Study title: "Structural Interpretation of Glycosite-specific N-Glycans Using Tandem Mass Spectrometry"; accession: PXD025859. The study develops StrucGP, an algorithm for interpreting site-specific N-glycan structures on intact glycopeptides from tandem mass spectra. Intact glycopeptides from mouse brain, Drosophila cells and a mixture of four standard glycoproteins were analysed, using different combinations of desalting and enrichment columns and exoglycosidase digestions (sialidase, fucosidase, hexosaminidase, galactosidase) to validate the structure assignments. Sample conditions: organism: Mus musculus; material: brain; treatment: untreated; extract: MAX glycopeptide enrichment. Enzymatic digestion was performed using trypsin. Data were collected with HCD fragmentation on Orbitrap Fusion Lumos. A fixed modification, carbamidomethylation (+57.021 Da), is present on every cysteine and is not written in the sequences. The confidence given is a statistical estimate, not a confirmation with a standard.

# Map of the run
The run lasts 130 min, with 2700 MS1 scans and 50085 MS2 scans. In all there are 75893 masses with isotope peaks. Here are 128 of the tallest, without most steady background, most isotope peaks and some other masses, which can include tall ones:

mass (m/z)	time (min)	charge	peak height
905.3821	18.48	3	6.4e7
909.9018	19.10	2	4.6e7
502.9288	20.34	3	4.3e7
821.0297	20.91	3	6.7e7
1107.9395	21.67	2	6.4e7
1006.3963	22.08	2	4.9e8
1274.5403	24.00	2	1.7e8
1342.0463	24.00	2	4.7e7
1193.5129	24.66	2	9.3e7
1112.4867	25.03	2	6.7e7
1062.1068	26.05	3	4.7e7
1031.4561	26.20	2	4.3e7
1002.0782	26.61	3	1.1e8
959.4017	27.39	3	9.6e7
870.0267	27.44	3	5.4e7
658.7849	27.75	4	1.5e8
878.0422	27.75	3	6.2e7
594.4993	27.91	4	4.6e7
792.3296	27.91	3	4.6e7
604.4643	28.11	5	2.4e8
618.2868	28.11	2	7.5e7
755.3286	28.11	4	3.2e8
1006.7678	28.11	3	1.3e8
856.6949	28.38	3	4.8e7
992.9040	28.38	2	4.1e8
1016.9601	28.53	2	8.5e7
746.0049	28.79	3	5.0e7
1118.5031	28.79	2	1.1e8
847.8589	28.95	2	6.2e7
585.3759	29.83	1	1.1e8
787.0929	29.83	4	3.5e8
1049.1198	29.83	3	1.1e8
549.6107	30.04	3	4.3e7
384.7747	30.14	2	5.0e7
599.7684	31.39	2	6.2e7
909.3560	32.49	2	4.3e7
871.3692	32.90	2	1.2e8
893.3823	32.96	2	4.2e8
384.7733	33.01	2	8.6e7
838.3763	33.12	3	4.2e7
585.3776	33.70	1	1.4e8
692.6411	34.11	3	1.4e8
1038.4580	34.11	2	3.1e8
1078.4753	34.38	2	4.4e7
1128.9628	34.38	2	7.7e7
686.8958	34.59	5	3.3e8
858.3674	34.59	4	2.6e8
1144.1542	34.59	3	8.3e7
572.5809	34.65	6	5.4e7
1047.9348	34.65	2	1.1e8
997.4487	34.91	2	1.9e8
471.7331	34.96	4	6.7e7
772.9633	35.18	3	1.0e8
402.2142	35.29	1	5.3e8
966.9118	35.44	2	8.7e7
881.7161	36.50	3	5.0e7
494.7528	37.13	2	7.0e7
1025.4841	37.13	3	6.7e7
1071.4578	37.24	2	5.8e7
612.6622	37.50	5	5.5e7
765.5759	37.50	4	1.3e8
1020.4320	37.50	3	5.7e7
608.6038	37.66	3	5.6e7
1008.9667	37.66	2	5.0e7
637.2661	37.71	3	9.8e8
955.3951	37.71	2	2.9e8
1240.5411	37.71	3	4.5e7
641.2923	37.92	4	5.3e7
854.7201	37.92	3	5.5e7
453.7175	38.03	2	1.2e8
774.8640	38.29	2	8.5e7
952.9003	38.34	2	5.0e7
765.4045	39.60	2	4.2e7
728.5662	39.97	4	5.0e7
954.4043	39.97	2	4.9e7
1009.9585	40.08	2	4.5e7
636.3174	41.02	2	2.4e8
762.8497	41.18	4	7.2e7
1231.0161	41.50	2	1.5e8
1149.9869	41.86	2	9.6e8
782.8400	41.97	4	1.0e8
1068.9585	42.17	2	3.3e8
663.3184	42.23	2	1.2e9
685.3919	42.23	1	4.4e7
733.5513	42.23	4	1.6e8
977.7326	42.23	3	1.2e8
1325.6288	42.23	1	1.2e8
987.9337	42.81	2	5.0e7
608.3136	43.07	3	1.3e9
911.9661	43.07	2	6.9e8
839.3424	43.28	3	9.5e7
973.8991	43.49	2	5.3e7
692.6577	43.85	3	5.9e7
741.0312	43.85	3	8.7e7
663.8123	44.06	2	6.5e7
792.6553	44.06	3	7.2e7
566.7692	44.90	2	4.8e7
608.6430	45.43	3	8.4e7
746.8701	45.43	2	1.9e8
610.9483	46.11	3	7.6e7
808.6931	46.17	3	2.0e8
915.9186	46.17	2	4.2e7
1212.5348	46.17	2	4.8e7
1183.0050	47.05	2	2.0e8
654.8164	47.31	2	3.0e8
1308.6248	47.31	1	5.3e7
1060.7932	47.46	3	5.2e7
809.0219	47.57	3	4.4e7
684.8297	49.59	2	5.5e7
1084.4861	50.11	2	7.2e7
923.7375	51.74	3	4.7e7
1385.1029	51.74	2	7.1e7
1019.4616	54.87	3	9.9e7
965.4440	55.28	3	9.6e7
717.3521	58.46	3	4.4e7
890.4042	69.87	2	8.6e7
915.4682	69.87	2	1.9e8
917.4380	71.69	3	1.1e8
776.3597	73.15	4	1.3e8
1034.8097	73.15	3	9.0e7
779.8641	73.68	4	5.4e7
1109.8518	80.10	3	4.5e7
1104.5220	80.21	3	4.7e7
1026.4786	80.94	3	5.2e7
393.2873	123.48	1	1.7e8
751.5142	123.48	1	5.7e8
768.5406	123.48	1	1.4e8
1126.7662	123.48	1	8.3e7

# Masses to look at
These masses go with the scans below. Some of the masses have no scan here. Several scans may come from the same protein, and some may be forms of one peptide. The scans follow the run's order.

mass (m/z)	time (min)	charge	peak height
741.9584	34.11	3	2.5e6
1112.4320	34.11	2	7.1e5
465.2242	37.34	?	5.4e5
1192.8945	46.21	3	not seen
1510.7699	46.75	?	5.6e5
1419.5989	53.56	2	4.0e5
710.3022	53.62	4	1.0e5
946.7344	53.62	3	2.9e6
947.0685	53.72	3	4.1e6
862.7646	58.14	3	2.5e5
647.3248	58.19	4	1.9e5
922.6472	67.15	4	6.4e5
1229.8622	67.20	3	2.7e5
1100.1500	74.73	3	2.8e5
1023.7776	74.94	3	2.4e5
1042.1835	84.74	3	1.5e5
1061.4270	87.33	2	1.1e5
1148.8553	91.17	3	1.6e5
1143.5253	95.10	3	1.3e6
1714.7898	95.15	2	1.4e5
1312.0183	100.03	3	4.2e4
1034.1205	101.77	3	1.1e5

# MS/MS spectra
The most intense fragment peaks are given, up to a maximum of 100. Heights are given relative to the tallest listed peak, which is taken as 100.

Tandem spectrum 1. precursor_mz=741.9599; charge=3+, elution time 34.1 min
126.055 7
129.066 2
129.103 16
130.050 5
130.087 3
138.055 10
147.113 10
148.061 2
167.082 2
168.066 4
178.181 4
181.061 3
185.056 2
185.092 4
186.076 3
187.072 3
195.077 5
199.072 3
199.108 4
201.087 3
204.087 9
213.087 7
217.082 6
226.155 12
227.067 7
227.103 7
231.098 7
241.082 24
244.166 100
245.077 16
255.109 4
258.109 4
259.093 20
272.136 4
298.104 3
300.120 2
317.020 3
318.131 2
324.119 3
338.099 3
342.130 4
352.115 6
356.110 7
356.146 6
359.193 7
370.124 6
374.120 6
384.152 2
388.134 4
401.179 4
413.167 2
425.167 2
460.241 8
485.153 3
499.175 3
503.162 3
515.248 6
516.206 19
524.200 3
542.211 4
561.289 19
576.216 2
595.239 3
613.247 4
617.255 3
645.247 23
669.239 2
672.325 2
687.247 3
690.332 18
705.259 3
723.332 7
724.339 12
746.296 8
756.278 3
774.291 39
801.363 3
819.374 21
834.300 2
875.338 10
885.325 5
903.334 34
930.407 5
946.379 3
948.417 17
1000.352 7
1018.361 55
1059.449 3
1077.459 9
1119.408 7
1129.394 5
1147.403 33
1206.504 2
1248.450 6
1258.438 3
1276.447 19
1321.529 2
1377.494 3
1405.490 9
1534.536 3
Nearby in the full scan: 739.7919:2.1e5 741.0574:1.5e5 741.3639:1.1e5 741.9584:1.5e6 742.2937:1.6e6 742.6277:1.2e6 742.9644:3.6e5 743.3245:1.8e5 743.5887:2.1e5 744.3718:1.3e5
Peaks accounted for: 147.113 is y1, 244.166 is y2, 359.193 is y3, 460.241 is y4, 561.289 is y5, 690.332 is y6, 819.374 is y7, 948.417 is y8, 1077.459 is y9, 1206.504 is y10, 1321.529 is y11, 272.136 is b2, 401.179 is b3, 516.206 is b4, 645.247 is b5, 774.291 is b6, 903.334 is b7, 1018.361 is b8, 1147.403 is b9, 1276.447 is b10, 1405.490 is b11, 1534.536 is b12, 129.103 is y1-H2O, 130.087 is y1-NH3, 226.155 is y2-H2O, 672.325 is y6-H2O, 801.363 is y7-H2O, 930.407 is y8-H2O, 1059.449 is y9-H2O, 595.239 is y10-NH3++, 255.109 is b2-NH3, 384.152 is b3-NH3, 499.175 is b4-NH3, 756.278 is b6-H2O, 885.325 is b7-H2O, 1000.352 is b8-H2O, 1129.394 is b9-H2O, 1258.438 is b10-H2O, 617.255 is a5, 746.296 is a6, 875.338 is a7, 1119.408 is a9, 1248.450 is a10, 1377.494 is a11, 185.092 is int(DP-CO), 199.072 is int(TD-H2O), 213.087 is int(DP), 217.082 is int(TD), 227.067 is int(ED-H2O), 231.098 is int(ET), 241.082 is int(EE-H2O), 245.077 is int(ED), 259.093 is int(EE), 300.120 is int(TTD-H2O), 318.131 is int(TTD), 356.110 is int(EDE-H2O), 370.124 is int(EEE-H2O), 374.120 is int(EDE), 388.134 is int(EEE), 503.162 is int(EDEE)
Possible peptides:
1. DREDEEEDEEEEETTDPK, probability 0.99
Protein: 1-phosphatidylinositol 4,5-bisphosphate phosphodiesterase beta-3 (Plcb3, P51432)

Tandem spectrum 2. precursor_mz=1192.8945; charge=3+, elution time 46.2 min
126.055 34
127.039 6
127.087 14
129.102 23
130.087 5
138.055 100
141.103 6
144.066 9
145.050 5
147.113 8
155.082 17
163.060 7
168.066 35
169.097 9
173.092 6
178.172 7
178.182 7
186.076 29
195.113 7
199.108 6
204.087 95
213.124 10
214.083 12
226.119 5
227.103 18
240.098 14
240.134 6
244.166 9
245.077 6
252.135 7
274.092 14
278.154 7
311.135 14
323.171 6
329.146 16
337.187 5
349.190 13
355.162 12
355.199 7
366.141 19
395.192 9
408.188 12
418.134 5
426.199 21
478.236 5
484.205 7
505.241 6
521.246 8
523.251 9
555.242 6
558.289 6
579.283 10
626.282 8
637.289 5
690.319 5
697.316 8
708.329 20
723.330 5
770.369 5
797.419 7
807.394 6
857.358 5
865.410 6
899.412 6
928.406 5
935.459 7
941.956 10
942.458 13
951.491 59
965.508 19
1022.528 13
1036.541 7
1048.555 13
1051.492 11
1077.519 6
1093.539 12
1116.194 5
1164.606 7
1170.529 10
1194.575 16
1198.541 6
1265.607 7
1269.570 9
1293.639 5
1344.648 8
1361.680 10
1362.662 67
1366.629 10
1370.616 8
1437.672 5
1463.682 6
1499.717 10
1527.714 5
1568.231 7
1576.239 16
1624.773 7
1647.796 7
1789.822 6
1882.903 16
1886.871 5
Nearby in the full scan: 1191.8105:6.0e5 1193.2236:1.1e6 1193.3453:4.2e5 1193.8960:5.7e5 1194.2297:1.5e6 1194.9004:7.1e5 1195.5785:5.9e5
Peaks accounted for: 147.113 is y1, 278.154 is y2, 349.190 is y3, 478.236 is y4, 579.283 is y5, 708.329 is y6, 807.394 is y7, 935.459 is y9, 1093.539 is y11, 1194.575 is y12, 1265.607 is y13, 1362.662 is y14, 1499.717 is y15, 1882.903 is y19, 941.956 is y19++, 1527.714 is y34++, 1576.239 is y35++, 1624.773 is y36++, 329.146 is b4, 426.199 is b5, 523.251 is b6, 129.102 is y1-H2O, 130.087 is y1-NH3, 690.319 is y6-H2O, 395.192 is y7-H2O++, 1344.648 is y14-H2O, 214.083 is b3-H2O, 311.135 is b4-H2O, 408.188 is b5-H2O, 505.241 is b6-H2O, 240.134 is int(AAP), 252.135 is int(GPP), 521.246 is int(PASQH), 942.458 is y19++ isotope
Possible peptides:
1. SSGPPPPSGSSGSEAAAGAAAPASQHPATGTGAVQ(+0.98)TEAMK, probability 0.90
Protein: Caprin-1 (Caprin1, Q60865)

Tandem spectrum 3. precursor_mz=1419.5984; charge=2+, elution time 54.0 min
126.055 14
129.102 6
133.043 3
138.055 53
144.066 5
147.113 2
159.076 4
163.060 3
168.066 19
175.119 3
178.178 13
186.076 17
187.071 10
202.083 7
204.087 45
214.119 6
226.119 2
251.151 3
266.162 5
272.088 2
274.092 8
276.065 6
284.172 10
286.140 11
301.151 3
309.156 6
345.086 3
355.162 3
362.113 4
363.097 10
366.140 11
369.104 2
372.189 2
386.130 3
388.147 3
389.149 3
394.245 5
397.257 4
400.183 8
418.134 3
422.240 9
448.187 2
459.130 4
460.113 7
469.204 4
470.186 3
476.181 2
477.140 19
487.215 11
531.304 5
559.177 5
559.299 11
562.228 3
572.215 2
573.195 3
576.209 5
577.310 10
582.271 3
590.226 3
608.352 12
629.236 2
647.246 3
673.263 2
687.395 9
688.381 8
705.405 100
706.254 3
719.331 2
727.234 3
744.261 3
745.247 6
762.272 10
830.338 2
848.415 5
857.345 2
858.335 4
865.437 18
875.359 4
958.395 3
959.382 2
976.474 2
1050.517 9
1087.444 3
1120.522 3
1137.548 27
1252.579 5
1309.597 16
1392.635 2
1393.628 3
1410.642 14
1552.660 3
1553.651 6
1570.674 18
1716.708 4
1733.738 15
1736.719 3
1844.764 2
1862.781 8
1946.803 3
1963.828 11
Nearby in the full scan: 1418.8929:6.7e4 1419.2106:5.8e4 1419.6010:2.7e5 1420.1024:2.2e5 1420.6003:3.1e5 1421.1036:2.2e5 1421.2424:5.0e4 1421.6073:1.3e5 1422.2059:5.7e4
Peaks accounted for: 147.113 is y1, 284.172 is y2, 397.257 is y3, 608.352 is y5, 705.405 is y6, 865.437 is y7, 1050.517 is y9, 1137.548 is y10, 1252.579 is y11, 1309.597 is y12, 1410.642 is y13, 1570.674 is y14, 1733.738 is y15, 1862.781 is y16, 1963.828 is y17, 187.071 is b2, 286.140 is b3, 400.183 is b4, 487.215 is b5, 647.246 is b6, 762.272 is b7, 875.359 is b8, 129.102 is y1-H2O, 266.162 is y2-H2O, 688.381 is y6-NH3, 848.415 is y7-NH3, 976.474 is y8-NH3, 1120.522 is y10-NH3, 1392.635 is y13-H2O, 1393.628 is y13-NH3, 1552.660 is y14-H2O, 1553.651 is y14-NH3, 1716.708 is y15-NH3, 1844.764 is y16-H2O, 1946.803 is y17-NH3, 469.204 is b5-H2O, 470.186 is b5-NH3, 629.236 is b6-H2O, 744.261 is b7-H2O, 745.247 is b7-NH3, 857.345 is b8-H2O, 858.335 is b8-NH3, 958.395 is b9-H2O, 959.382 is b9-NH3, 1087.444 is b10-H2O, 159.076 is a2, 372.189 is a4, 202.083 is int(NS), 214.119 is int(VN), 251.151 is int(LH), 276.065 is int(CD), 301.151 is int(VNS), 309.156 is int(PPN), 345.086 is int(SCD-H2O), 362.113 is int(NSC), 363.097 is int(SCD), 388.147 is int(DSGQ), 389.149 is int(CDI), 422.240 is int(PPNL), 476.181 is int(SCDI), 477.140 is int(NSCD), 559.299 is int(PPNLH), 133.043 is Imm-C(cam)
Possible peptides:
1. DAVNSCDITEYCTGDSGQCPPNLHK, probability 0.99
Protein: Disintegrin and metalloproteinase domain-containing protein 23 (Adam23, Q9R1V7)

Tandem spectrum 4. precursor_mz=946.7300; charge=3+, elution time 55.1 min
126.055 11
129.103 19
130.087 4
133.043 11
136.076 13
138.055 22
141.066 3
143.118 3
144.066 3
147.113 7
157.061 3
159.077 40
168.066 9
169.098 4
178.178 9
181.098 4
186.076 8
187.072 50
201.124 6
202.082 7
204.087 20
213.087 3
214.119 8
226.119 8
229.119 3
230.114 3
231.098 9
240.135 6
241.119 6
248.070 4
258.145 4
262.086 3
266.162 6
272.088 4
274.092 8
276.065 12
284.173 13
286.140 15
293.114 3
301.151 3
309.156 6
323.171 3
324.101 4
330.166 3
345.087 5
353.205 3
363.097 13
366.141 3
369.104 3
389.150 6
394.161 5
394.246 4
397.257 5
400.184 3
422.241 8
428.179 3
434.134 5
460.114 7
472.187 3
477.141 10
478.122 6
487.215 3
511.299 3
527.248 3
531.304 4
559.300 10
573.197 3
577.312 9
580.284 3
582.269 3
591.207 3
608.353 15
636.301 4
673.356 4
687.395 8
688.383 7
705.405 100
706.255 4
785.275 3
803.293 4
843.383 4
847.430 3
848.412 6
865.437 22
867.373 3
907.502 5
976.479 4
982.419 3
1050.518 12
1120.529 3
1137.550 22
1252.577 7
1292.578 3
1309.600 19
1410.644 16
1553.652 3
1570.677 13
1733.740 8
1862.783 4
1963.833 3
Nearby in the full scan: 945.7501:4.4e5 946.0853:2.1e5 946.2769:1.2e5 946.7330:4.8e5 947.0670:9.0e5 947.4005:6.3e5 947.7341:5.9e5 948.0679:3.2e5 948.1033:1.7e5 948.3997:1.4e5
The same neutral mass as scan 3, at another charge. Recurring here: scan 3's y10, y11, y12, y13, y14, y15, y16 and y17.
Peaks accounted for: 147.113 is y1, 284.173 is y2, 397.257 is y3, 511.299 is y4, 608.353 is y5, 705.405 is y6, 353.205 is y6++, 865.437 is y7, 1050.518 is y9, 1137.550 is y10, 1252.577 is y11, 1309.600 is y12, 1410.644 is y13, 1570.677 is y14, 1733.740 is y15, 867.373 is y15++, 1862.783 is y16, 1963.833 is y17, 982.419 is y17++, 187.072 is b2, 286.140 is b3, 400.184 is b4, 487.215 is b5, 129.103 is y1-H2O, 130.087 is y1-NH3, 266.162 is y2-H2O, 688.383 is y6-NH3, 848.412 is y7-NH3, 1120.529 is y10-NH3, 1292.578 is y12-NH3, 1553.652 is y14-NH3, 159.077 is a2, 258.145 is a3, 201.124 is int(DI-CO), 202.082 is int(NS), 213.087 is int(TE-H2O), 214.119 is int(VN), 229.119 is int(DI), 231.098 is int(TE), 248.070 is int(SC), 262.086 is int(CT), 276.065 is int(CD), 293.114 is int(EY), 301.151 is int(VNS), 309.156 is int(PPN), 324.101 is int(YC), 330.166 is int(DIT), 345.087 is int(SCD-H2O), 363.097 is int(SCD), 389.150 is int(CDI), 394.161 is int(TEY), 422.241 is int(PPNL), 434.134 is int(CTGD), 477.141 is int(NSCD), 559.300 is int(PPNLH), 133.043 is Imm-C(cam), 136.076 is Imm-Y
Possible peptides:
1. DAVNSCDITEYCTGDSGQCPPNLHK, probability 0.90
Protein: Disintegrin and metalloproteinase domain-containing protein 23 (Adam23, Q9R1V7)

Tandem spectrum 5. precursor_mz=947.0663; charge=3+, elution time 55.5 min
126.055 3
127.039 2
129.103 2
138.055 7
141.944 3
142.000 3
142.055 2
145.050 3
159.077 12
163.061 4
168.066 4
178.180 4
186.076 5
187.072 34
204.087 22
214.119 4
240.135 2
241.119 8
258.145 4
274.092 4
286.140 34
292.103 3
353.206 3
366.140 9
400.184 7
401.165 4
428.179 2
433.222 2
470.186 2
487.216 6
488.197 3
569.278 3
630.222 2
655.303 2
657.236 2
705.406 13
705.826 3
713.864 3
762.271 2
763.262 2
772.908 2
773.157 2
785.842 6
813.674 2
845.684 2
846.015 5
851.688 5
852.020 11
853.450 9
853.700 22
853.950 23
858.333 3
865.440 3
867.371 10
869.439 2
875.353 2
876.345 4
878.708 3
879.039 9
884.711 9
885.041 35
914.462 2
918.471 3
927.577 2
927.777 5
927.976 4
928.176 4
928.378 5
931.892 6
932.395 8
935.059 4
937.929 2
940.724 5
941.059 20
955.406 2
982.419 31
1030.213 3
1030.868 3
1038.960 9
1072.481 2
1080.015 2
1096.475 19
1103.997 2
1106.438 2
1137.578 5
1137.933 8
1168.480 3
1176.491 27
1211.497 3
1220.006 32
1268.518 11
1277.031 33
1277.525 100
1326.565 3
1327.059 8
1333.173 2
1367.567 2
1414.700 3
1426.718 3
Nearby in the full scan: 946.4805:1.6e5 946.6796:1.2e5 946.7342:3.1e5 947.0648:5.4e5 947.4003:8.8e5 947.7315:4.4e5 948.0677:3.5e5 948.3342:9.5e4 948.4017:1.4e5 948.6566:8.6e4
Compared with scan 3, this peptide measures about 0.99 Da heavier. Shared peaks include scan 3's b2, b3, y6 and y7. Shifted by that mass: that scan's b7 to 763.262, b8 to 876.345.
Peaks accounted for: 705.406 is y6, 353.206 is y6++, 865.440 is y7, 433.222 is y7++, 569.278 is y10++, 655.303 is y12++, 705.826 is y13++, 785.842 is y14++, 867.371 is y15++, 931.892 is y16++, 982.419 is y17++, 1038.960 is y18++, 1096.475 is y19++, 1176.491 is y20++, 1220.006 is y21++, 1277.525 is y22++, 852.020 is y22+++, 1327.059 is y23++, 885.041 is y23+++, 187.072 is b2, 286.140 is b3, 401.165 is b4, 488.197 is b5, 763.262 is b7, 876.345 is b8, 1106.438 is b10, 129.103 is y1-H2O, 1211.497 is y21-NH3++, 1268.518 is y22-H2O++, 470.186 is b5-H2O, 630.222 is b6-H2O, 858.333 is b8-H2O, 159.077 is a2, 258.145 is a3, 941.059 is precursor-H2O+++, 932.395 is y16++ isotope
Possible peptides:
1. DAVN(+0.98)SCDITEYCTGDSGQCPPNLHK, probability 0.70
2. DAVNSCDITEYCTGDSGQCPPNLHK at M+1, probability 0.30
The 1 Da shift has two readings: isotope or deamidation.
Protein: Disintegrin and metalloproteinase domain-containing protein 23 (Adam23, Q9R1V7)

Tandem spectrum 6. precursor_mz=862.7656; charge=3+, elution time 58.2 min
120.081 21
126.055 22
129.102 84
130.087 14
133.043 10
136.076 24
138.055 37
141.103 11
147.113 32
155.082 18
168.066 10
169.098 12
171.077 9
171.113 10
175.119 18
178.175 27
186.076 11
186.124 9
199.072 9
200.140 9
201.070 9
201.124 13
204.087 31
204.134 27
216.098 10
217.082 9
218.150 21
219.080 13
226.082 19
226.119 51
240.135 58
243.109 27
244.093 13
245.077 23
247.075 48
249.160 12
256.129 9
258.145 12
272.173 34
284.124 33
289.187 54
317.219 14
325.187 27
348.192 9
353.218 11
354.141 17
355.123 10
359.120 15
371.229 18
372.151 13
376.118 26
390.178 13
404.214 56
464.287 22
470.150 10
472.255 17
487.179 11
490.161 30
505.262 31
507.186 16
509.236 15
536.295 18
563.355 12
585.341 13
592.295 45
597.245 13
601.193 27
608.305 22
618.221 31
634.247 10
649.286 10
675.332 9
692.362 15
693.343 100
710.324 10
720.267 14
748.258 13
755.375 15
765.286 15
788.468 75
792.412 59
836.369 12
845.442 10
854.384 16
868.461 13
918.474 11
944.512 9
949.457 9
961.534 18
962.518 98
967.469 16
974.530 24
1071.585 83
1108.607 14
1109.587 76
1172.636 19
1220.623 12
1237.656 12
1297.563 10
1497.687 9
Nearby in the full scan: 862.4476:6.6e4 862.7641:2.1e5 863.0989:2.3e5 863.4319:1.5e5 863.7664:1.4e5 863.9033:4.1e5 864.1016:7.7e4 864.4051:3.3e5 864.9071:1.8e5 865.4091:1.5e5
Peaks accounted for: 147.113 is y1, 204.134 is y2, 317.219 is y3, 464.287 is y4, 563.355 is y5, 788.468 is y7, 974.530 is y9, 1071.585 is y10, 536.295 is y10++, 1172.636 is y11, 258.145 is b2, 371.229 is b3, 854.384 is b7, 967.469 is b8, 129.102 is y1-H2O, 130.087 is y1-NH3, 186.124 is y2-H2O, 240.135 is b2-H2O, 353.218 is b3-H2O, 836.369 is b7-H2O, 949.457 is b8-H2O, 1297.563 is b11-H2O, 649.286 is b11-H2O++, 1497.687 is b13-H2O, 256.129 is int(TPG), 284.124 is int(PGE), 325.187 is int(PQV), 472.255 is int(PQVF), 509.236 is int(PGEPQ), 585.341 is int(PQVFL), 608.305 is int(PGEPQV), 120.081 is Imm-F, 133.043 is Imm-C(cam)
Possible peptides:
1. EKIEGCHICTSVTPGEPQVFLGK, probability 0.99
Protein: Kinesin-like protein KIF21A (Kif21a, Q9QXL2)

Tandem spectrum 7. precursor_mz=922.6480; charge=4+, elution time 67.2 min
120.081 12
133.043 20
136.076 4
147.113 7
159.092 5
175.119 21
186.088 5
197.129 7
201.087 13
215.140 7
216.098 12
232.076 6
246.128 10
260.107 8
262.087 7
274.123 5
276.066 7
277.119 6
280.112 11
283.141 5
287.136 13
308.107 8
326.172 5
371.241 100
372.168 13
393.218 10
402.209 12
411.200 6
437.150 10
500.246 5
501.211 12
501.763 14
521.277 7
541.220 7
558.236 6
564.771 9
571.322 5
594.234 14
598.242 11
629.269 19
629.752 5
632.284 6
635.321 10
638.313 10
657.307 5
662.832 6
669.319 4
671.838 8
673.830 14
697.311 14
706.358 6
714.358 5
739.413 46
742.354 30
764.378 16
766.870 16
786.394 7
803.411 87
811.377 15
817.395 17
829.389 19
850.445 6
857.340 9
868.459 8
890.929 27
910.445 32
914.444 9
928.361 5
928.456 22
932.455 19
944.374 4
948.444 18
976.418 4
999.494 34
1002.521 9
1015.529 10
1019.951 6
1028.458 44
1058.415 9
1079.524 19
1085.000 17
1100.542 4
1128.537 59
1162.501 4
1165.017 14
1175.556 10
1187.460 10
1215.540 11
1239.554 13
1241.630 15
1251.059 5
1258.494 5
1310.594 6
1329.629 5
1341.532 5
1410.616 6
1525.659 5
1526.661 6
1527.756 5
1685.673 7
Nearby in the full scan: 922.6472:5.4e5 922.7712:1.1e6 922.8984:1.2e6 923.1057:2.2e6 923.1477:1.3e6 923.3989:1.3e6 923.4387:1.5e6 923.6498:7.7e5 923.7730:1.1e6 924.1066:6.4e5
Peaks accounted for: 175.119 is y1, 371.241 is y3, 1002.521 is y8, 501.763 is y8++, 638.313 is y11++, 673.830 is y12++, 766.870 is y13++, 817.395 is y14++, 890.929 is y15++, 948.444 is y16++, 1028.458 is y17++, 1085.000 is y18++, 1165.017 is y19++, 1215.540 is y20++, 1251.059 is y21++, 260.107 is b2, 541.220 is b5, 598.242 is b6, 697.311 is b7, 857.340 is b8, 944.374 is b9, 1058.415 is b10, 1187.460 is b11, 594.234 is b11++, 1258.494 is b12, 629.752 is b12++, 1329.629 is y12-NH3, 1019.951 is y17-NH3++, 1341.532 is b13-H2O, 669.319 is a7, 120.081 is Imm-F, 133.043 is Imm-C(cam), 159.092 is Imm-W
Possible peptides:
1. VCSGHGVCSNEATCICDFTWAGTDCSIRDPVR, probability 0.99
Protein: Disintegrin and metalloproteinase domain-containing protein 23 (Adam23, Q9R1V7)
Probable co-eluting peptide: AYHEQLSVAEITNACFEPANQM(+15.99)VK, 3+, precursor 922.77. Ions: 147.113 is y1, 372.168 is b3, 393.218 is y3, 501.211 is b4, 521.277 is y4, 629.269 is b5, 635.321 is y5, 706.358 is y6, 742.354 is b6, 803.411 is y7, 829.389 is b7, 928.456 is b8, 932.455 is y8, 999.494 is b9, 1079.524 is y9, 1128.537 is b10, 1239.554 is y10, 1310.594 is y11, 1527.756 is b14

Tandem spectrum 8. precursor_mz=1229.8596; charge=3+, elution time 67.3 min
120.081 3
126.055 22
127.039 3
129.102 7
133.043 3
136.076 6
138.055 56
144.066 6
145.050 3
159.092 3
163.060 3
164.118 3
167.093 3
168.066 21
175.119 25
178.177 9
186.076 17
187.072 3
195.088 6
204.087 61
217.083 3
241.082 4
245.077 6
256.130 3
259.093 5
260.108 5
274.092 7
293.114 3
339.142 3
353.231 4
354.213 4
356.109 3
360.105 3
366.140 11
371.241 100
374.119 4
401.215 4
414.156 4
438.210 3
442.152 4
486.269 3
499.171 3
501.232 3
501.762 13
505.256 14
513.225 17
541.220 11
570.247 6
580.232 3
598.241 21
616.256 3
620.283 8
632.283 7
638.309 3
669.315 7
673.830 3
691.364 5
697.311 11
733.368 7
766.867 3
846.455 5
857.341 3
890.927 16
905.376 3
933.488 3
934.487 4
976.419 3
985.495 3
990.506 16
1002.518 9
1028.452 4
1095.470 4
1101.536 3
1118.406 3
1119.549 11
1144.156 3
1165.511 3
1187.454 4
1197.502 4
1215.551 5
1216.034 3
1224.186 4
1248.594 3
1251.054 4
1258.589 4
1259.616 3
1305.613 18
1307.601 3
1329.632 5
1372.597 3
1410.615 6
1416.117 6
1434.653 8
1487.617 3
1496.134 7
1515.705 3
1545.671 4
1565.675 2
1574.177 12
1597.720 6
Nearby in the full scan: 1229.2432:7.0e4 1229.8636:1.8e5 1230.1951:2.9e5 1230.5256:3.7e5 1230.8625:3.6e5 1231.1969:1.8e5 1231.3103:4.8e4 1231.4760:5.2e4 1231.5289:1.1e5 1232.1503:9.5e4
The same neutral mass as scan 7, at another charge and at about the same time. Shared peaks include scan 7's y8++, y11++, y12++, y13++, y15++, y17++, y20++ and y21++.
Peaks accounted for: 175.119 is y1, 371.241 is y3, 486.269 is y4, 1002.518 is y8, 501.762 is y8++, 638.309 is y11++, 673.830 is y12++, 766.867 is y13++, 890.927 is y15++, 1028.452 is y17++, 1215.551 is y20++, 1251.054 is y21++, 1372.597 is y23++, 1416.117 is y24++, 1496.134 is y25++, 1545.671 is y26++, 1574.177 is y27++, 260.108 is b2, 541.220 is b5, 598.241 is b6, 697.311 is b7, 857.341 is b8, 1187.454 is b11, 353.231 is y3-H2O, 354.213 is y3-NH3, 985.495 is y8-NH3, 1258.589 is y11-NH3, 1329.632 is y12-NH3, 1515.705 is y13-NH3, 1487.617 is y25-NH3++, 1565.675 is y27-NH3++, 580.232 is b6-H2O, 513.225 is a5, 570.247 is a6, 669.315 is a7, 1224.186 is precursor-NH3+++, 339.142 is int(SGHG), 442.152 is int(CSGH), 120.081 is Imm-F, 133.043 is Imm-C(cam), 159.092 is Imm-W
Possible peptides:
1. VCSGHGVCSNEATCICDFTWAGTDCSIRDPVR, probability 0.99
Protein: Disintegrin and metalloproteinase domain-containing protein 23 (Adam23, Q9R1V7)

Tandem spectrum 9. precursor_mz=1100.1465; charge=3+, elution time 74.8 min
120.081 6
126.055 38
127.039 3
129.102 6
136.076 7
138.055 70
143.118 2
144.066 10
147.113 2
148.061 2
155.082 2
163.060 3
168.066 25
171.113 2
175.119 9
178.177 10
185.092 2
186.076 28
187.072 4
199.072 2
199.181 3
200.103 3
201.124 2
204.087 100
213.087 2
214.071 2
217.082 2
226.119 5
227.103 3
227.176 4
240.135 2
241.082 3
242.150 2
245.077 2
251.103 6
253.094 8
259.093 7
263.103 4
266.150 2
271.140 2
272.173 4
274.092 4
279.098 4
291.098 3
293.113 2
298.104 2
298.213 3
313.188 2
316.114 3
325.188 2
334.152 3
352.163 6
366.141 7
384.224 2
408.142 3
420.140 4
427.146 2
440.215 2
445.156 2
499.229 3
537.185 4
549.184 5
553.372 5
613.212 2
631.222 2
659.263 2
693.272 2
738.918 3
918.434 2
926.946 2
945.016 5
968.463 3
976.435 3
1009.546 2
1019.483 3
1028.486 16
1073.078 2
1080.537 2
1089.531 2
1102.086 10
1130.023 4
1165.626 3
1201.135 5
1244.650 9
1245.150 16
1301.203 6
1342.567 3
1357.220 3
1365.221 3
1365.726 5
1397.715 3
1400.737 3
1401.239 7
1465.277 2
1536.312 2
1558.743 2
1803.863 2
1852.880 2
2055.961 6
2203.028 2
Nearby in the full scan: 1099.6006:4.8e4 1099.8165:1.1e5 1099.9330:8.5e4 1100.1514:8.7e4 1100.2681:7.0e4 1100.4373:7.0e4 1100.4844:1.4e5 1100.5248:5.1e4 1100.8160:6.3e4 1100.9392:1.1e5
Peaks accounted for: 175.119 is y1, 253.094 is b2, 352.163 is b3, 499.229 is b4, 659.263 is b5, 976.435 is b8, 334.152 is b3-H2O, 138.055 is HexNAc fragment oxonium, 144.066 is HexNAc fragment oxonium, 168.066 is HexNAc-2H2O oxonium, 186.076 is HexNAc-H2O oxonium, 204.087 is HexNAc oxonium, 366.141 is HexHexNAc oxonium, 926.946 is Y0++, 1028.486 is Y1++, 1130.023 is Y2++, 1852.880 is Y0, 2055.961 is Y1, 199.181 is int(LL-CO), 227.176 is int(LL), 120.081 is Imm-F
Possible peptides:
1. HDVFCGFLLCTNLTR with an N-glycan of about 1445 Da, composition not settled, taking the precursor as the M+1 isotope peak, probability 0.90
Protein: Disintegrin and metalloproteinase domain-containing protein 23 (Adam23, Q9R1V7)

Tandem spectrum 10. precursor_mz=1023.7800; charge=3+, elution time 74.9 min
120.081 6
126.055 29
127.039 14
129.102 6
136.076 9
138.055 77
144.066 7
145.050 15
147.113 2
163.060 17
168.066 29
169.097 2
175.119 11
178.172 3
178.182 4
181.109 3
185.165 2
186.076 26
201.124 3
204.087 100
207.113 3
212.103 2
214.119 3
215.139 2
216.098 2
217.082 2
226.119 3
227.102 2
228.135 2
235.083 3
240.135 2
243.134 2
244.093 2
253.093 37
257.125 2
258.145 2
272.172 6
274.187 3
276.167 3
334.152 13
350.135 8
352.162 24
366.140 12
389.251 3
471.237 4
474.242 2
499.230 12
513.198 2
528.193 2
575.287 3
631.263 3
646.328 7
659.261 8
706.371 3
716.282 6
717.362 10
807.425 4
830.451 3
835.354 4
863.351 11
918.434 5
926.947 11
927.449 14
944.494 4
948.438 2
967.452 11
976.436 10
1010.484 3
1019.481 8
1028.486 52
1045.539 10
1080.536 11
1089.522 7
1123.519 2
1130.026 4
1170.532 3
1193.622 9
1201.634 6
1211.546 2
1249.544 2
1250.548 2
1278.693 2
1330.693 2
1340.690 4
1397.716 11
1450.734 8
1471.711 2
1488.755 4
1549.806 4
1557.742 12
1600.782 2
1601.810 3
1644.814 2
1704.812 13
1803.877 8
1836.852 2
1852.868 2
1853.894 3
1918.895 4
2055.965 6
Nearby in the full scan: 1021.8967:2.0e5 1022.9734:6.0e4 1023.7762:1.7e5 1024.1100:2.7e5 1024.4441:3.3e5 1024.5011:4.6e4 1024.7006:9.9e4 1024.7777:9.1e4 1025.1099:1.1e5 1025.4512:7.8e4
Peaks accounted for: 175.119 is y1, 276.167 is y2, 389.251 is y3, 253.093 is b2, 352.162 is b3, 499.230 is b4, 659.261 is b5, 716.282 is b6, 863.351 is b7, 976.436 is b8, 1089.522 is b9, 1249.544 is b10, 235.083 is b2-H2O, 334.152 is b3-H2O, 471.237 is a4, 631.263 is a5, 835.354 is a7, 948.438 is a8, 138.055 is HexNAc fragment oxonium, 144.066 is HexNAc fragment oxonium, 168.066 is HexNAc-2H2O oxonium, 186.076 is HexNAc-H2O oxonium, 204.087 is HexNAc oxonium, 366.140 is HexHexNAc oxonium, 528.193 is Hex2HexNAc oxonium, 926.947 is Y0++, 1028.486 is Y1++, 1130.026 is Y2++, 2055.965 is Y1, 215.139 is int(LT), 216.098 is int(TN), 228.135 is int(NL), 120.081 is Imm-F, 927.449 is Y0++ isotope, 1250.548 is b10 isotope
Possible peptides:
1. HDVFCGFLLCTN(+1216.42)LTR, probability 0.90
Protein: Disintegrin and metalloproteinase domain-containing protein 23 (Adam23, Q9R1V7)

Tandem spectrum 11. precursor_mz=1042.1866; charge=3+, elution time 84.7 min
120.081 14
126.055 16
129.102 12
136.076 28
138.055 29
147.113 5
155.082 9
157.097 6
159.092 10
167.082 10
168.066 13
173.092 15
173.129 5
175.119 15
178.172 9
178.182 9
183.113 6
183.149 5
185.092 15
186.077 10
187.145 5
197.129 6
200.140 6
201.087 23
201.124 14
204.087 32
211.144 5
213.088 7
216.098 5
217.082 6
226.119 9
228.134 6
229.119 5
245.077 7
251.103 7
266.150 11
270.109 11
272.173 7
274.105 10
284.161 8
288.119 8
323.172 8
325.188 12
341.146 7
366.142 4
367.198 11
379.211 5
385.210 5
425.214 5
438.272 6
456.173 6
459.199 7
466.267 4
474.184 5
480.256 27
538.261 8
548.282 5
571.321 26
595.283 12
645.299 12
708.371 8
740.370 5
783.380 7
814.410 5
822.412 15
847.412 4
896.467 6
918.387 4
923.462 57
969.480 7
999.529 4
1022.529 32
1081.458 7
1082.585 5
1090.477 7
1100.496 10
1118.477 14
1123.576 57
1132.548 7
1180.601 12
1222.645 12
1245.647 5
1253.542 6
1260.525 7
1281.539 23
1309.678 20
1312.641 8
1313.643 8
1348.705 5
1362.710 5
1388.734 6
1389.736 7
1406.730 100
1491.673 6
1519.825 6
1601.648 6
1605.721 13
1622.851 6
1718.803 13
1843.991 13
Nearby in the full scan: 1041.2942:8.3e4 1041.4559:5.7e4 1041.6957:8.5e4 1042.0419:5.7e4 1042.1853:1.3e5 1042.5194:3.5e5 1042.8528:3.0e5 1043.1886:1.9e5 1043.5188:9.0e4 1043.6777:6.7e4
Peaks accounted for: 175.119 is y1, 379.211 is y3, 480.256 is y4, 595.283 is y5, 708.371 is y6, 822.412 is y7, 923.462 is y8, 1022.529 is y9, 1123.576 is y10, 1222.645 is y11, 1309.678 is y12, 1406.730 is y13, 1519.825 is y14, 1843.991 is y17, 201.087 is b2, 288.119 is b3, 474.184 is b5, 1118.477 is b11, 1281.539 is b12, 1491.673 is b14, 1605.721 is b15, 1718.803 is b16, 270.109 is b3-H2O, 341.146 is b4-H2O, 456.173 is b5-H2O, 173.092 is a2, 1090.477 is a11, 1253.542 is a12, 157.097 is int(PS-CO), 167.082 is int(PS-H2O), 173.129 is int(VT-CO), 183.113 is int(VT-H2O), 183.149 is int(PL-CO), 185.092 is int(PS), 200.140 is int(LN-CO), 201.124 is int(VT), 211.144 is int(PL), 216.098 is int(TN), 217.082 is int(ES), 228.134 is int(LN), 229.119 is int(LD), 251.103 is int(YS), 266.150 is int(PSV-H2O), 274.105 is int(SAD), 284.161 is int(PSV), 325.188 is int(PLN), 385.210 is int(PSVT), 438.272 is int(PLNL), 459.199 is int(TGHY), 120.081 is Imm-F, 136.076 is Imm-Y
Possible peptides:
1. AESADYSVTGHYPLNLPSVTVTNLDTFGR, probability 0.99
Protein: Neurabin-1 (Ppp1r9a, H3BJD6)

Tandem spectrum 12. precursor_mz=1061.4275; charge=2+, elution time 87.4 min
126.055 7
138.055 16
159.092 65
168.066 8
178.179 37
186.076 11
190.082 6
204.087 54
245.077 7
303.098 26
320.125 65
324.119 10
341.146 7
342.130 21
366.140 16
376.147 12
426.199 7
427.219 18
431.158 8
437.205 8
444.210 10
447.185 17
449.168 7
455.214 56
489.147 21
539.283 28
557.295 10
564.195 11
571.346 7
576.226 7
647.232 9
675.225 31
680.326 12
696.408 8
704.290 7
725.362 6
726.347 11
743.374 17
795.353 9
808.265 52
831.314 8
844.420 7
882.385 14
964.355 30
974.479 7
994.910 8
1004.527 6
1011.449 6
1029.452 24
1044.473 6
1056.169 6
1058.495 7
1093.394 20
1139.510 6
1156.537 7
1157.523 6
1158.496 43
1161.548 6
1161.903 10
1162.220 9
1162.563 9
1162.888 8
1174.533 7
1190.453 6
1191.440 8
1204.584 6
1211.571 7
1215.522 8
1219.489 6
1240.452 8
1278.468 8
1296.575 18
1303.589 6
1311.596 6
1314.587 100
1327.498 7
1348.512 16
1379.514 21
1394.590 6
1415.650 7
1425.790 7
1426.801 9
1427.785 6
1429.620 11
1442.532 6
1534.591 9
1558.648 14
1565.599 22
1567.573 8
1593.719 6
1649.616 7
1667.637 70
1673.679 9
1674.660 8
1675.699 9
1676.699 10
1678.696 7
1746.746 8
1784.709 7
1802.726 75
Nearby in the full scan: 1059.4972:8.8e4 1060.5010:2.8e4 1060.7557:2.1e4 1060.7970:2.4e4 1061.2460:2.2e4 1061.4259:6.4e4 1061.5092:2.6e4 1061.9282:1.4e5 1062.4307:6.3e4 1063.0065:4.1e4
Peaks accounted for: 320.125 is y2, 449.168 is y3, 564.195 is y4, 808.265 is y6, 964.355 is y8, 1093.394 is y9, 1327.498 is y11, 1442.532 is y12, 1667.637 is y14, 245.077 is b2, 342.130 is b3, 455.214 is b4, 680.326 is b6, 795.353 is b7, 882.385 is b8, 1029.452 is b9, 1158.496 is b10, 1215.522 is b11, 1314.587 is b12, 1429.620 is b13, 1558.648 is b14, 1673.679 is b15, 1802.726 is b16, 431.158 is y3-H2O, 675.225 is y5-H2O, 1649.616 is y14-H2O, 324.119 is b3-H2O, 437.205 is b4-H2O, 1011.449 is b9-H2O, 1296.575 is b12-H2O, 1784.709 is b16-H2O, 427.219 is a4, 341.146 is int(PQD), 489.147 is int(DEDE), 704.290 is int(PQDSFE), 159.092 is Imm-W
Possible peptides:
1. EDPLPQDSFEGVDEDEWD, probability 0.99
Protein: Coronin-7 (Coro7, Q9D2V7)

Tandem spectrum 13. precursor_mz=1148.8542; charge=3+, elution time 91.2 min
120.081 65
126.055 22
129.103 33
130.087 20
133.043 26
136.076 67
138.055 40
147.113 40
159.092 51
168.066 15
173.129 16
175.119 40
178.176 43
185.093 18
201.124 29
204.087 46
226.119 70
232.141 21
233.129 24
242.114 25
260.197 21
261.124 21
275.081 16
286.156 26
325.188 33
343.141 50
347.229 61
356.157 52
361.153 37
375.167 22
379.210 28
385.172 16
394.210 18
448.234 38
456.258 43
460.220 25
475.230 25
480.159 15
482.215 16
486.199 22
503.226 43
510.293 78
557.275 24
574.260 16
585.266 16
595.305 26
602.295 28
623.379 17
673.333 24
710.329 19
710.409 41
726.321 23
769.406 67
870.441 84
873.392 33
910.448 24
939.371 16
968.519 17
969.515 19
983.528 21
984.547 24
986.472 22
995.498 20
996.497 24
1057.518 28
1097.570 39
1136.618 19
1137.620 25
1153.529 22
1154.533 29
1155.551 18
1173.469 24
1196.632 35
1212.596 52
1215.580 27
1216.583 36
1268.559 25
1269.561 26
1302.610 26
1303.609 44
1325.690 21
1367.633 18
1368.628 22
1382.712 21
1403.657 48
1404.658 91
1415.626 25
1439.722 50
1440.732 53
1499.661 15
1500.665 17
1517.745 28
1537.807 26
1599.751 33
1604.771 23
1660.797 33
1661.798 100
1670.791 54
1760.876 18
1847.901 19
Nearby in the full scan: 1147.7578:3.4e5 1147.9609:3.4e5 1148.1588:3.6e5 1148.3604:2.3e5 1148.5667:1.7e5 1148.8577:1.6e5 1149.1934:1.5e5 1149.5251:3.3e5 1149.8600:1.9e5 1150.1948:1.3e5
Peaks accounted for: 147.113 is y1, 260.197 is y2, 347.229 is y3, 510.293 is y4, 623.379 is y5, 710.409 is y6, 870.441 is y7, 983.528 is y8, 1097.570 is y9, 1212.596 is y10, 1325.690 is y11, 1382.712 is y12, 1439.722 is y13, 1599.751 is y14, 1670.791 is y15, 361.153 is b3, 460.220 is b4, 939.371 is b8, 1173.469 is b10, 129.103 is y1-H2O, 130.087 is y1-NH3, 343.141 is b3-H2O, 242.114 is int(PSG), 275.081 is int(CGG), 356.157 is int(PSGN), 480.159 is int(M(+15.99)TCA), 503.226 is int(PSGNF), 602.295 is int(PSGNFV), 120.081 is Imm-F, 133.043 is Imm-C(cam), 136.076 is Imm-Y, 159.092 is Imm-W, 1440.732 is y13 isotope
Possible peptides:
1. SSWVM(+15.99)TCAYAPSGNFVACGGLDNICSIYSLK, probability 0.99
Protein: Guanine nucleotide-binding protein G(I)/G(S)/G(T) subunit beta-2 (Gnb2, P62880)
Probable co-eluting peptide: LSFTSVGSITSGYSQSSQVFGR, 2+, precursor 1148.07. Ions: 175.119 is y1, 201.124 is b2, 232.141 is y2, 379.210 is y3, 995.498 is y9, 1215.580 is y11, 1302.610 is y12, 1403.657 is y13, 1660.797 is y16

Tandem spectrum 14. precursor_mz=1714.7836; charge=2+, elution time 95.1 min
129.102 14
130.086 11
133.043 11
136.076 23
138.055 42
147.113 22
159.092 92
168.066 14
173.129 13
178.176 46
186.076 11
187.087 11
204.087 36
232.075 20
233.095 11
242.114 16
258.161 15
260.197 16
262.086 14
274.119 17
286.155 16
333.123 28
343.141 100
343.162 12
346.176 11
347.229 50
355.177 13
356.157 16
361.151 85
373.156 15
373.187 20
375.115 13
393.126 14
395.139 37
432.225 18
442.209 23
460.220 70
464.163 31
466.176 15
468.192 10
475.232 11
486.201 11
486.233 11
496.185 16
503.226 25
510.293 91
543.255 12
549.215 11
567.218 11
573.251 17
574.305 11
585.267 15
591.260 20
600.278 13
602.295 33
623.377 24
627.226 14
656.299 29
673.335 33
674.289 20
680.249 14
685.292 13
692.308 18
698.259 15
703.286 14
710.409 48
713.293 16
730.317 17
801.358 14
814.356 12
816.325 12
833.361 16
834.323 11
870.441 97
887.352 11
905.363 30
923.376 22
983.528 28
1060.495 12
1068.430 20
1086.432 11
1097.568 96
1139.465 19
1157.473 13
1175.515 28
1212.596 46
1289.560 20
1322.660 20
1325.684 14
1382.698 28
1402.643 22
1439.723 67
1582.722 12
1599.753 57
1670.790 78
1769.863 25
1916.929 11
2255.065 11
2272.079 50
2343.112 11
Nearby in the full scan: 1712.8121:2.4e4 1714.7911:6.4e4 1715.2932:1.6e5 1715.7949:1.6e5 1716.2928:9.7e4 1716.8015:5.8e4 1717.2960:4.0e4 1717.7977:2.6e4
Relative to scan 13, this peptide measures about 15.99 Da lighter. Recurring here: that scan's y8, y9, y10, y11, y12, y13, y14 and y15. Moved by the same mass: that scan's b8 to 923.376, b10 to 1157.473.
Peaks accounted for: 147.113 is y1, 260.197 is y2, 347.229 is y3, 510.293 is y4, 623.377 is y5, 710.409 is y6, 870.441 is y7, 983.528 is y8, 1097.568 is y9, 1212.596 is y10, 1325.684 is y11, 1382.698 is y12, 1439.723 is y13, 1599.753 is y14, 1670.790 is y15, 1769.863 is y16, 1916.929 is y17, 2272.079 is y21, 2343.112 is y22, 361.151 is b3, 460.220 is b4, 591.260 is b5, 692.308 is b6, 923.376 is b8, 1086.432 is b9, 1157.473 is b10, 129.102 is y1-H2O, 130.086 is y1-NH3, 1582.722 is y14-NH3, 2255.065 is y21-NH3, 343.141 is b3-H2O, 442.209 is b4-H2O, 573.251 is b5-H2O, 834.323 is b7-H2O, 905.363 is b8-H2O, 1068.430 is b9-H2O, 1139.465 is b10-H2O, 432.225 is a4, 232.075 is int(CA), 233.095 is int(MT), 242.114 is int(PSG), 258.161 is int(WV-CO), 262.086 is int(TC), 274.119 is int(SW), 286.155 is int(WV), 333.123 is int(TCA), 343.162 is int(LDN), 355.177 is int(SWV-H2O), 356.157 is int(PSGN), 373.187 is int(SWV), 375.115 is int(MTC-H2O), 393.126 is int(MTC), 395.139 is int(CAY), 464.163 is int(MTCA), 466.176 is int(CAYA), 496.185 is int(TCAY), 503.226 is int(PSGNF), 602.295 is int(PSGNFV), 133.043 is Imm-C(cam), 136.076 is Imm-Y, 159.092 is Imm-W
Possible peptides:
1. SSWVMTCAYAPSGNFVACGGLDNICSIYSLK, probability 0.99
Protein: Guanine nucleotide-binding protein G(I)/G(S)/G(T) subunit beta-2 (Gnb2, P62880)

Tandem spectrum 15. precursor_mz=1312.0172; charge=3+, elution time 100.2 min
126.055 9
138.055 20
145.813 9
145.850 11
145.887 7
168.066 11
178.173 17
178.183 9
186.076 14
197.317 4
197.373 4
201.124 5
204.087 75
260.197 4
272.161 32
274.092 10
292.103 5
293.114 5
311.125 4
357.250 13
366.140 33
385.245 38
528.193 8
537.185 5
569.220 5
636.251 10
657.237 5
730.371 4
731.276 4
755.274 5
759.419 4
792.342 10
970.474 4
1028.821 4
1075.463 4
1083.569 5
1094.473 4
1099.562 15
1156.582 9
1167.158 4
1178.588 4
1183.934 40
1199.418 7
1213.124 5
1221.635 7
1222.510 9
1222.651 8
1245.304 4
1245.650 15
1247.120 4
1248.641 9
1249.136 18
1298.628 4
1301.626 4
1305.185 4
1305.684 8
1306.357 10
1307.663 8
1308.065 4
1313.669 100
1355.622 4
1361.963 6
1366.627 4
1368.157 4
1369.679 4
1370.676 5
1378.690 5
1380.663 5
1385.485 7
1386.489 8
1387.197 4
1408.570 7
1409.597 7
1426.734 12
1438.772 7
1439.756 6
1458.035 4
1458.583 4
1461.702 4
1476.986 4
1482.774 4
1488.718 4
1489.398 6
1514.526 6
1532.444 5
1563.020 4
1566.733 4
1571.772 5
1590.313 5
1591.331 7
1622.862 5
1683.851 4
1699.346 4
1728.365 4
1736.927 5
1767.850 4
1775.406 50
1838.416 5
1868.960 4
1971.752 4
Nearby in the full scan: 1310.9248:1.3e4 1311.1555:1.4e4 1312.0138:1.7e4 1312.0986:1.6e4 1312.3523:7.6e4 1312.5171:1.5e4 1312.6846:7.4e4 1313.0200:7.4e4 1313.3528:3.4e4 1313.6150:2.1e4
Peaks accounted for: 260.197 is y2, 1099.562 is y20++, 1156.582 is y21++, 1213.124 is y22++, 1248.641 is y23++, 1305.185 is y24++, 1482.774 is y27++, 1590.313 is y29++, 1775.406 is y33++, 1221.635 is y34+++, 1245.304 is y35+++, 201.124 is b2, 272.161 is b3, 385.245 is b4, 1083.569 is b11, 1622.862 is b16, 1736.927 is b17, 1307.663 is b13-H2O, 357.250 is a4, 1249.136 is y23++ isotope, 1305.684 is y24++ isotope
Possible peptides:
1. TVAIPSGESQINQIALNPTGTFLYAASGNAVRMWDLK, probability 0.90
Protein: Kinesin-like protein KIF21A (Kif21a, Q9QXL2)

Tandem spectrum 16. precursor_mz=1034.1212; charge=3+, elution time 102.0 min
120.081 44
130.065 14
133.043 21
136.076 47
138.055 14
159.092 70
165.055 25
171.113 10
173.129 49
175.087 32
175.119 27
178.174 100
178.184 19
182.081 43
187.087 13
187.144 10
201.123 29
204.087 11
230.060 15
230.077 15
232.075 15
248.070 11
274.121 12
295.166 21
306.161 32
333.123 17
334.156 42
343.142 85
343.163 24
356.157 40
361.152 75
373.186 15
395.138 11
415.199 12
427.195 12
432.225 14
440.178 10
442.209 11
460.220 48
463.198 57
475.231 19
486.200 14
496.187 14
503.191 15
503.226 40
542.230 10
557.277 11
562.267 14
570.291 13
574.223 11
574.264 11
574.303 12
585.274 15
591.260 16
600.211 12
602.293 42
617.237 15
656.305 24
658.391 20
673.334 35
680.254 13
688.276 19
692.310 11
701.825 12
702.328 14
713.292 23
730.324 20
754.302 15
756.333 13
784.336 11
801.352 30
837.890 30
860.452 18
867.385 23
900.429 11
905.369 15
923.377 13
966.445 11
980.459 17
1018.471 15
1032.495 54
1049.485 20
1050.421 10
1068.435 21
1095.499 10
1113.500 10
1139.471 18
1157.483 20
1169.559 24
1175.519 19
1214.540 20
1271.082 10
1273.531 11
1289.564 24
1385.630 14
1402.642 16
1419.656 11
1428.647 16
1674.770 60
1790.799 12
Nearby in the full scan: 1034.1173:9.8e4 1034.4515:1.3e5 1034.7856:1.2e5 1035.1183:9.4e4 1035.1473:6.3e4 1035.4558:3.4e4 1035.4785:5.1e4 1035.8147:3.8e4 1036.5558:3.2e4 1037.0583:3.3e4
Compared with scan 14, the neutral mass is about 328.21 Da lighter. Recurring here: scan 14's b3, b4, b5, b6, b8 and b10. Moved by the same mass: scan 14's y4 to 182.081 (y1 here), y5 to 295.166 (y2 here), y7 to 542.230 (y4 here).
Peaks accounted for: 182.081 is y1, 295.166 is y2, 542.230 is y4, 361.152 is b3, 460.220 is b4, 591.260 is b5, 692.310 is b6, 923.377 is b8, 1157.483 is b10, 343.142 is b3-H2O, 442.209 is b4-H2O, 905.369 is b8-H2O, 1068.435 is b9-H2O, 1139.471 is b10-H2O, 432.225 is a4, 333.123 is int(TCA), 343.163 is int(LDN), 356.157 is int(PSGN), 373.186 is int(SWV), 395.138 is int(CAY), 496.187 is int(TCAY), 503.191 is int(DNIC), 503.226 is int(PSGNF), 602.293 is int(PSGNFV), 120.081 is Imm-F, 133.043 is Imm-C(cam), 136.076 is Imm-Y, 159.092 is Imm-W
Possible peptides:
1. SSWVMTCAYAPSGNFVACGGLDNICSIY, probability 0.90
Protein: Guanine nucleotide-binding protein G(I)/G(S)/G(T) subunit beta-2 (Gnb2, P62880)

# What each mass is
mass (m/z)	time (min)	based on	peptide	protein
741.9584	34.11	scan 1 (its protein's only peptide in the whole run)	DREDEEEDEEEEETTDPK	Plcb3 (rests on one peptide)
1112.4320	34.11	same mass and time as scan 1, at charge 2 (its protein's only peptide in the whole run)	DREDEEEDEEEEETTDPK	Plcb3 (rests on one peptide)
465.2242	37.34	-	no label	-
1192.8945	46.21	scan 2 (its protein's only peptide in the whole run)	SSGPPPPSGSSGSEAAAGAAAPASQHPATGTGAVQ(+0.98)TEAMK	Caprin1 (rests on one peptide)
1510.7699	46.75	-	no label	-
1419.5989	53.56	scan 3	DAVNSCDITEYCTGDSGQCPPNLHK	Adam23
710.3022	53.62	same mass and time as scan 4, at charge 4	DAVNSCDITEYCTGDSGQCPPNLHK	Adam23
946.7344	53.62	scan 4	DAVNSCDITEYCTGDSGQCPPNLHK	Adam23
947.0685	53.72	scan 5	DAVN(+0.98)SCDITEYCTGDSGQCPPNLHK (uncertain)	Adam23
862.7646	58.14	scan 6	EKIEGCHICTSVTPGEPQVFLGK	Kif21a
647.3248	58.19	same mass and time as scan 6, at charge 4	EKIEGCHICTSVTPGEPQVFLGK	Kif21a
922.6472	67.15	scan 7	VCSGHGVCSNEATCICDFTWAGTDCSIRDPVR	Adam23
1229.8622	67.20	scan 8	VCSGHGVCSNEATCICDFTWAGTDCSIRDPVR	Adam23
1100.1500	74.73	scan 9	HDVFCGFLLCTNLTR with an N-glycan of about 1445 Da, composition not settled, taking the precursor as the M+1 isotope peak	Adam23
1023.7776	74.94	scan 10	HDVFCGFLLCTN(+1216.42)LTR	Adam23
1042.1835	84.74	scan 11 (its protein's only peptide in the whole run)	AESADYSVTGHYPLNLPSVTVTNLDTFGR	Ppp1r9a (rests on one peptide)
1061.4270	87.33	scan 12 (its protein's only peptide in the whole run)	EDPLPQDSFEGVDEDEWD	Coro7 (rests on one peptide)
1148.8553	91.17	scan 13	SSWVM(+15.99)TCAYAPSGNFVACGGLDNICSIYSLK	Gnb2
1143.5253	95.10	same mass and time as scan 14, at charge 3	SSWVMTCAYAPSGNFVACGGLDNICSIYSLK	Gnb2
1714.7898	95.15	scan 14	SSWVMTCAYAPSGNFVACGGLDNICSIYSLK	Gnb2
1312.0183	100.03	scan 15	TVAIPSGESQINQIALNPTGTFLYAASGNAVRMWDLK	Kif21a
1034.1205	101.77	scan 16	SSWVMTCAYAPSGNFVACGGLDNICSIY	Gnb2

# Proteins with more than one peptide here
- Scans 3, 4, 5, 7, 8, 9 and 10: 3 peptides of Disintegrin and metalloproteinase domain-containing protein 23 (Adam23, Q9R1V7). These scans cover residues 559-583, 650-664 and 741-772 of its 829 residues.
- Scans 6 and 15: 2 peptides of Kinesin-like protein KIF21A (Kif21a, Q9QXL2). These scans cover residues 23-45 and 1442-1478 of its 1672 residues.
- Scans 13, 14 and 16: 2 peptides of Guanine nucleotide-binding protein G(I)/G(S)/G(T) subunit beta-2 (Gnb2, P62880). These scans cover residues 97-127 of its 340 residues.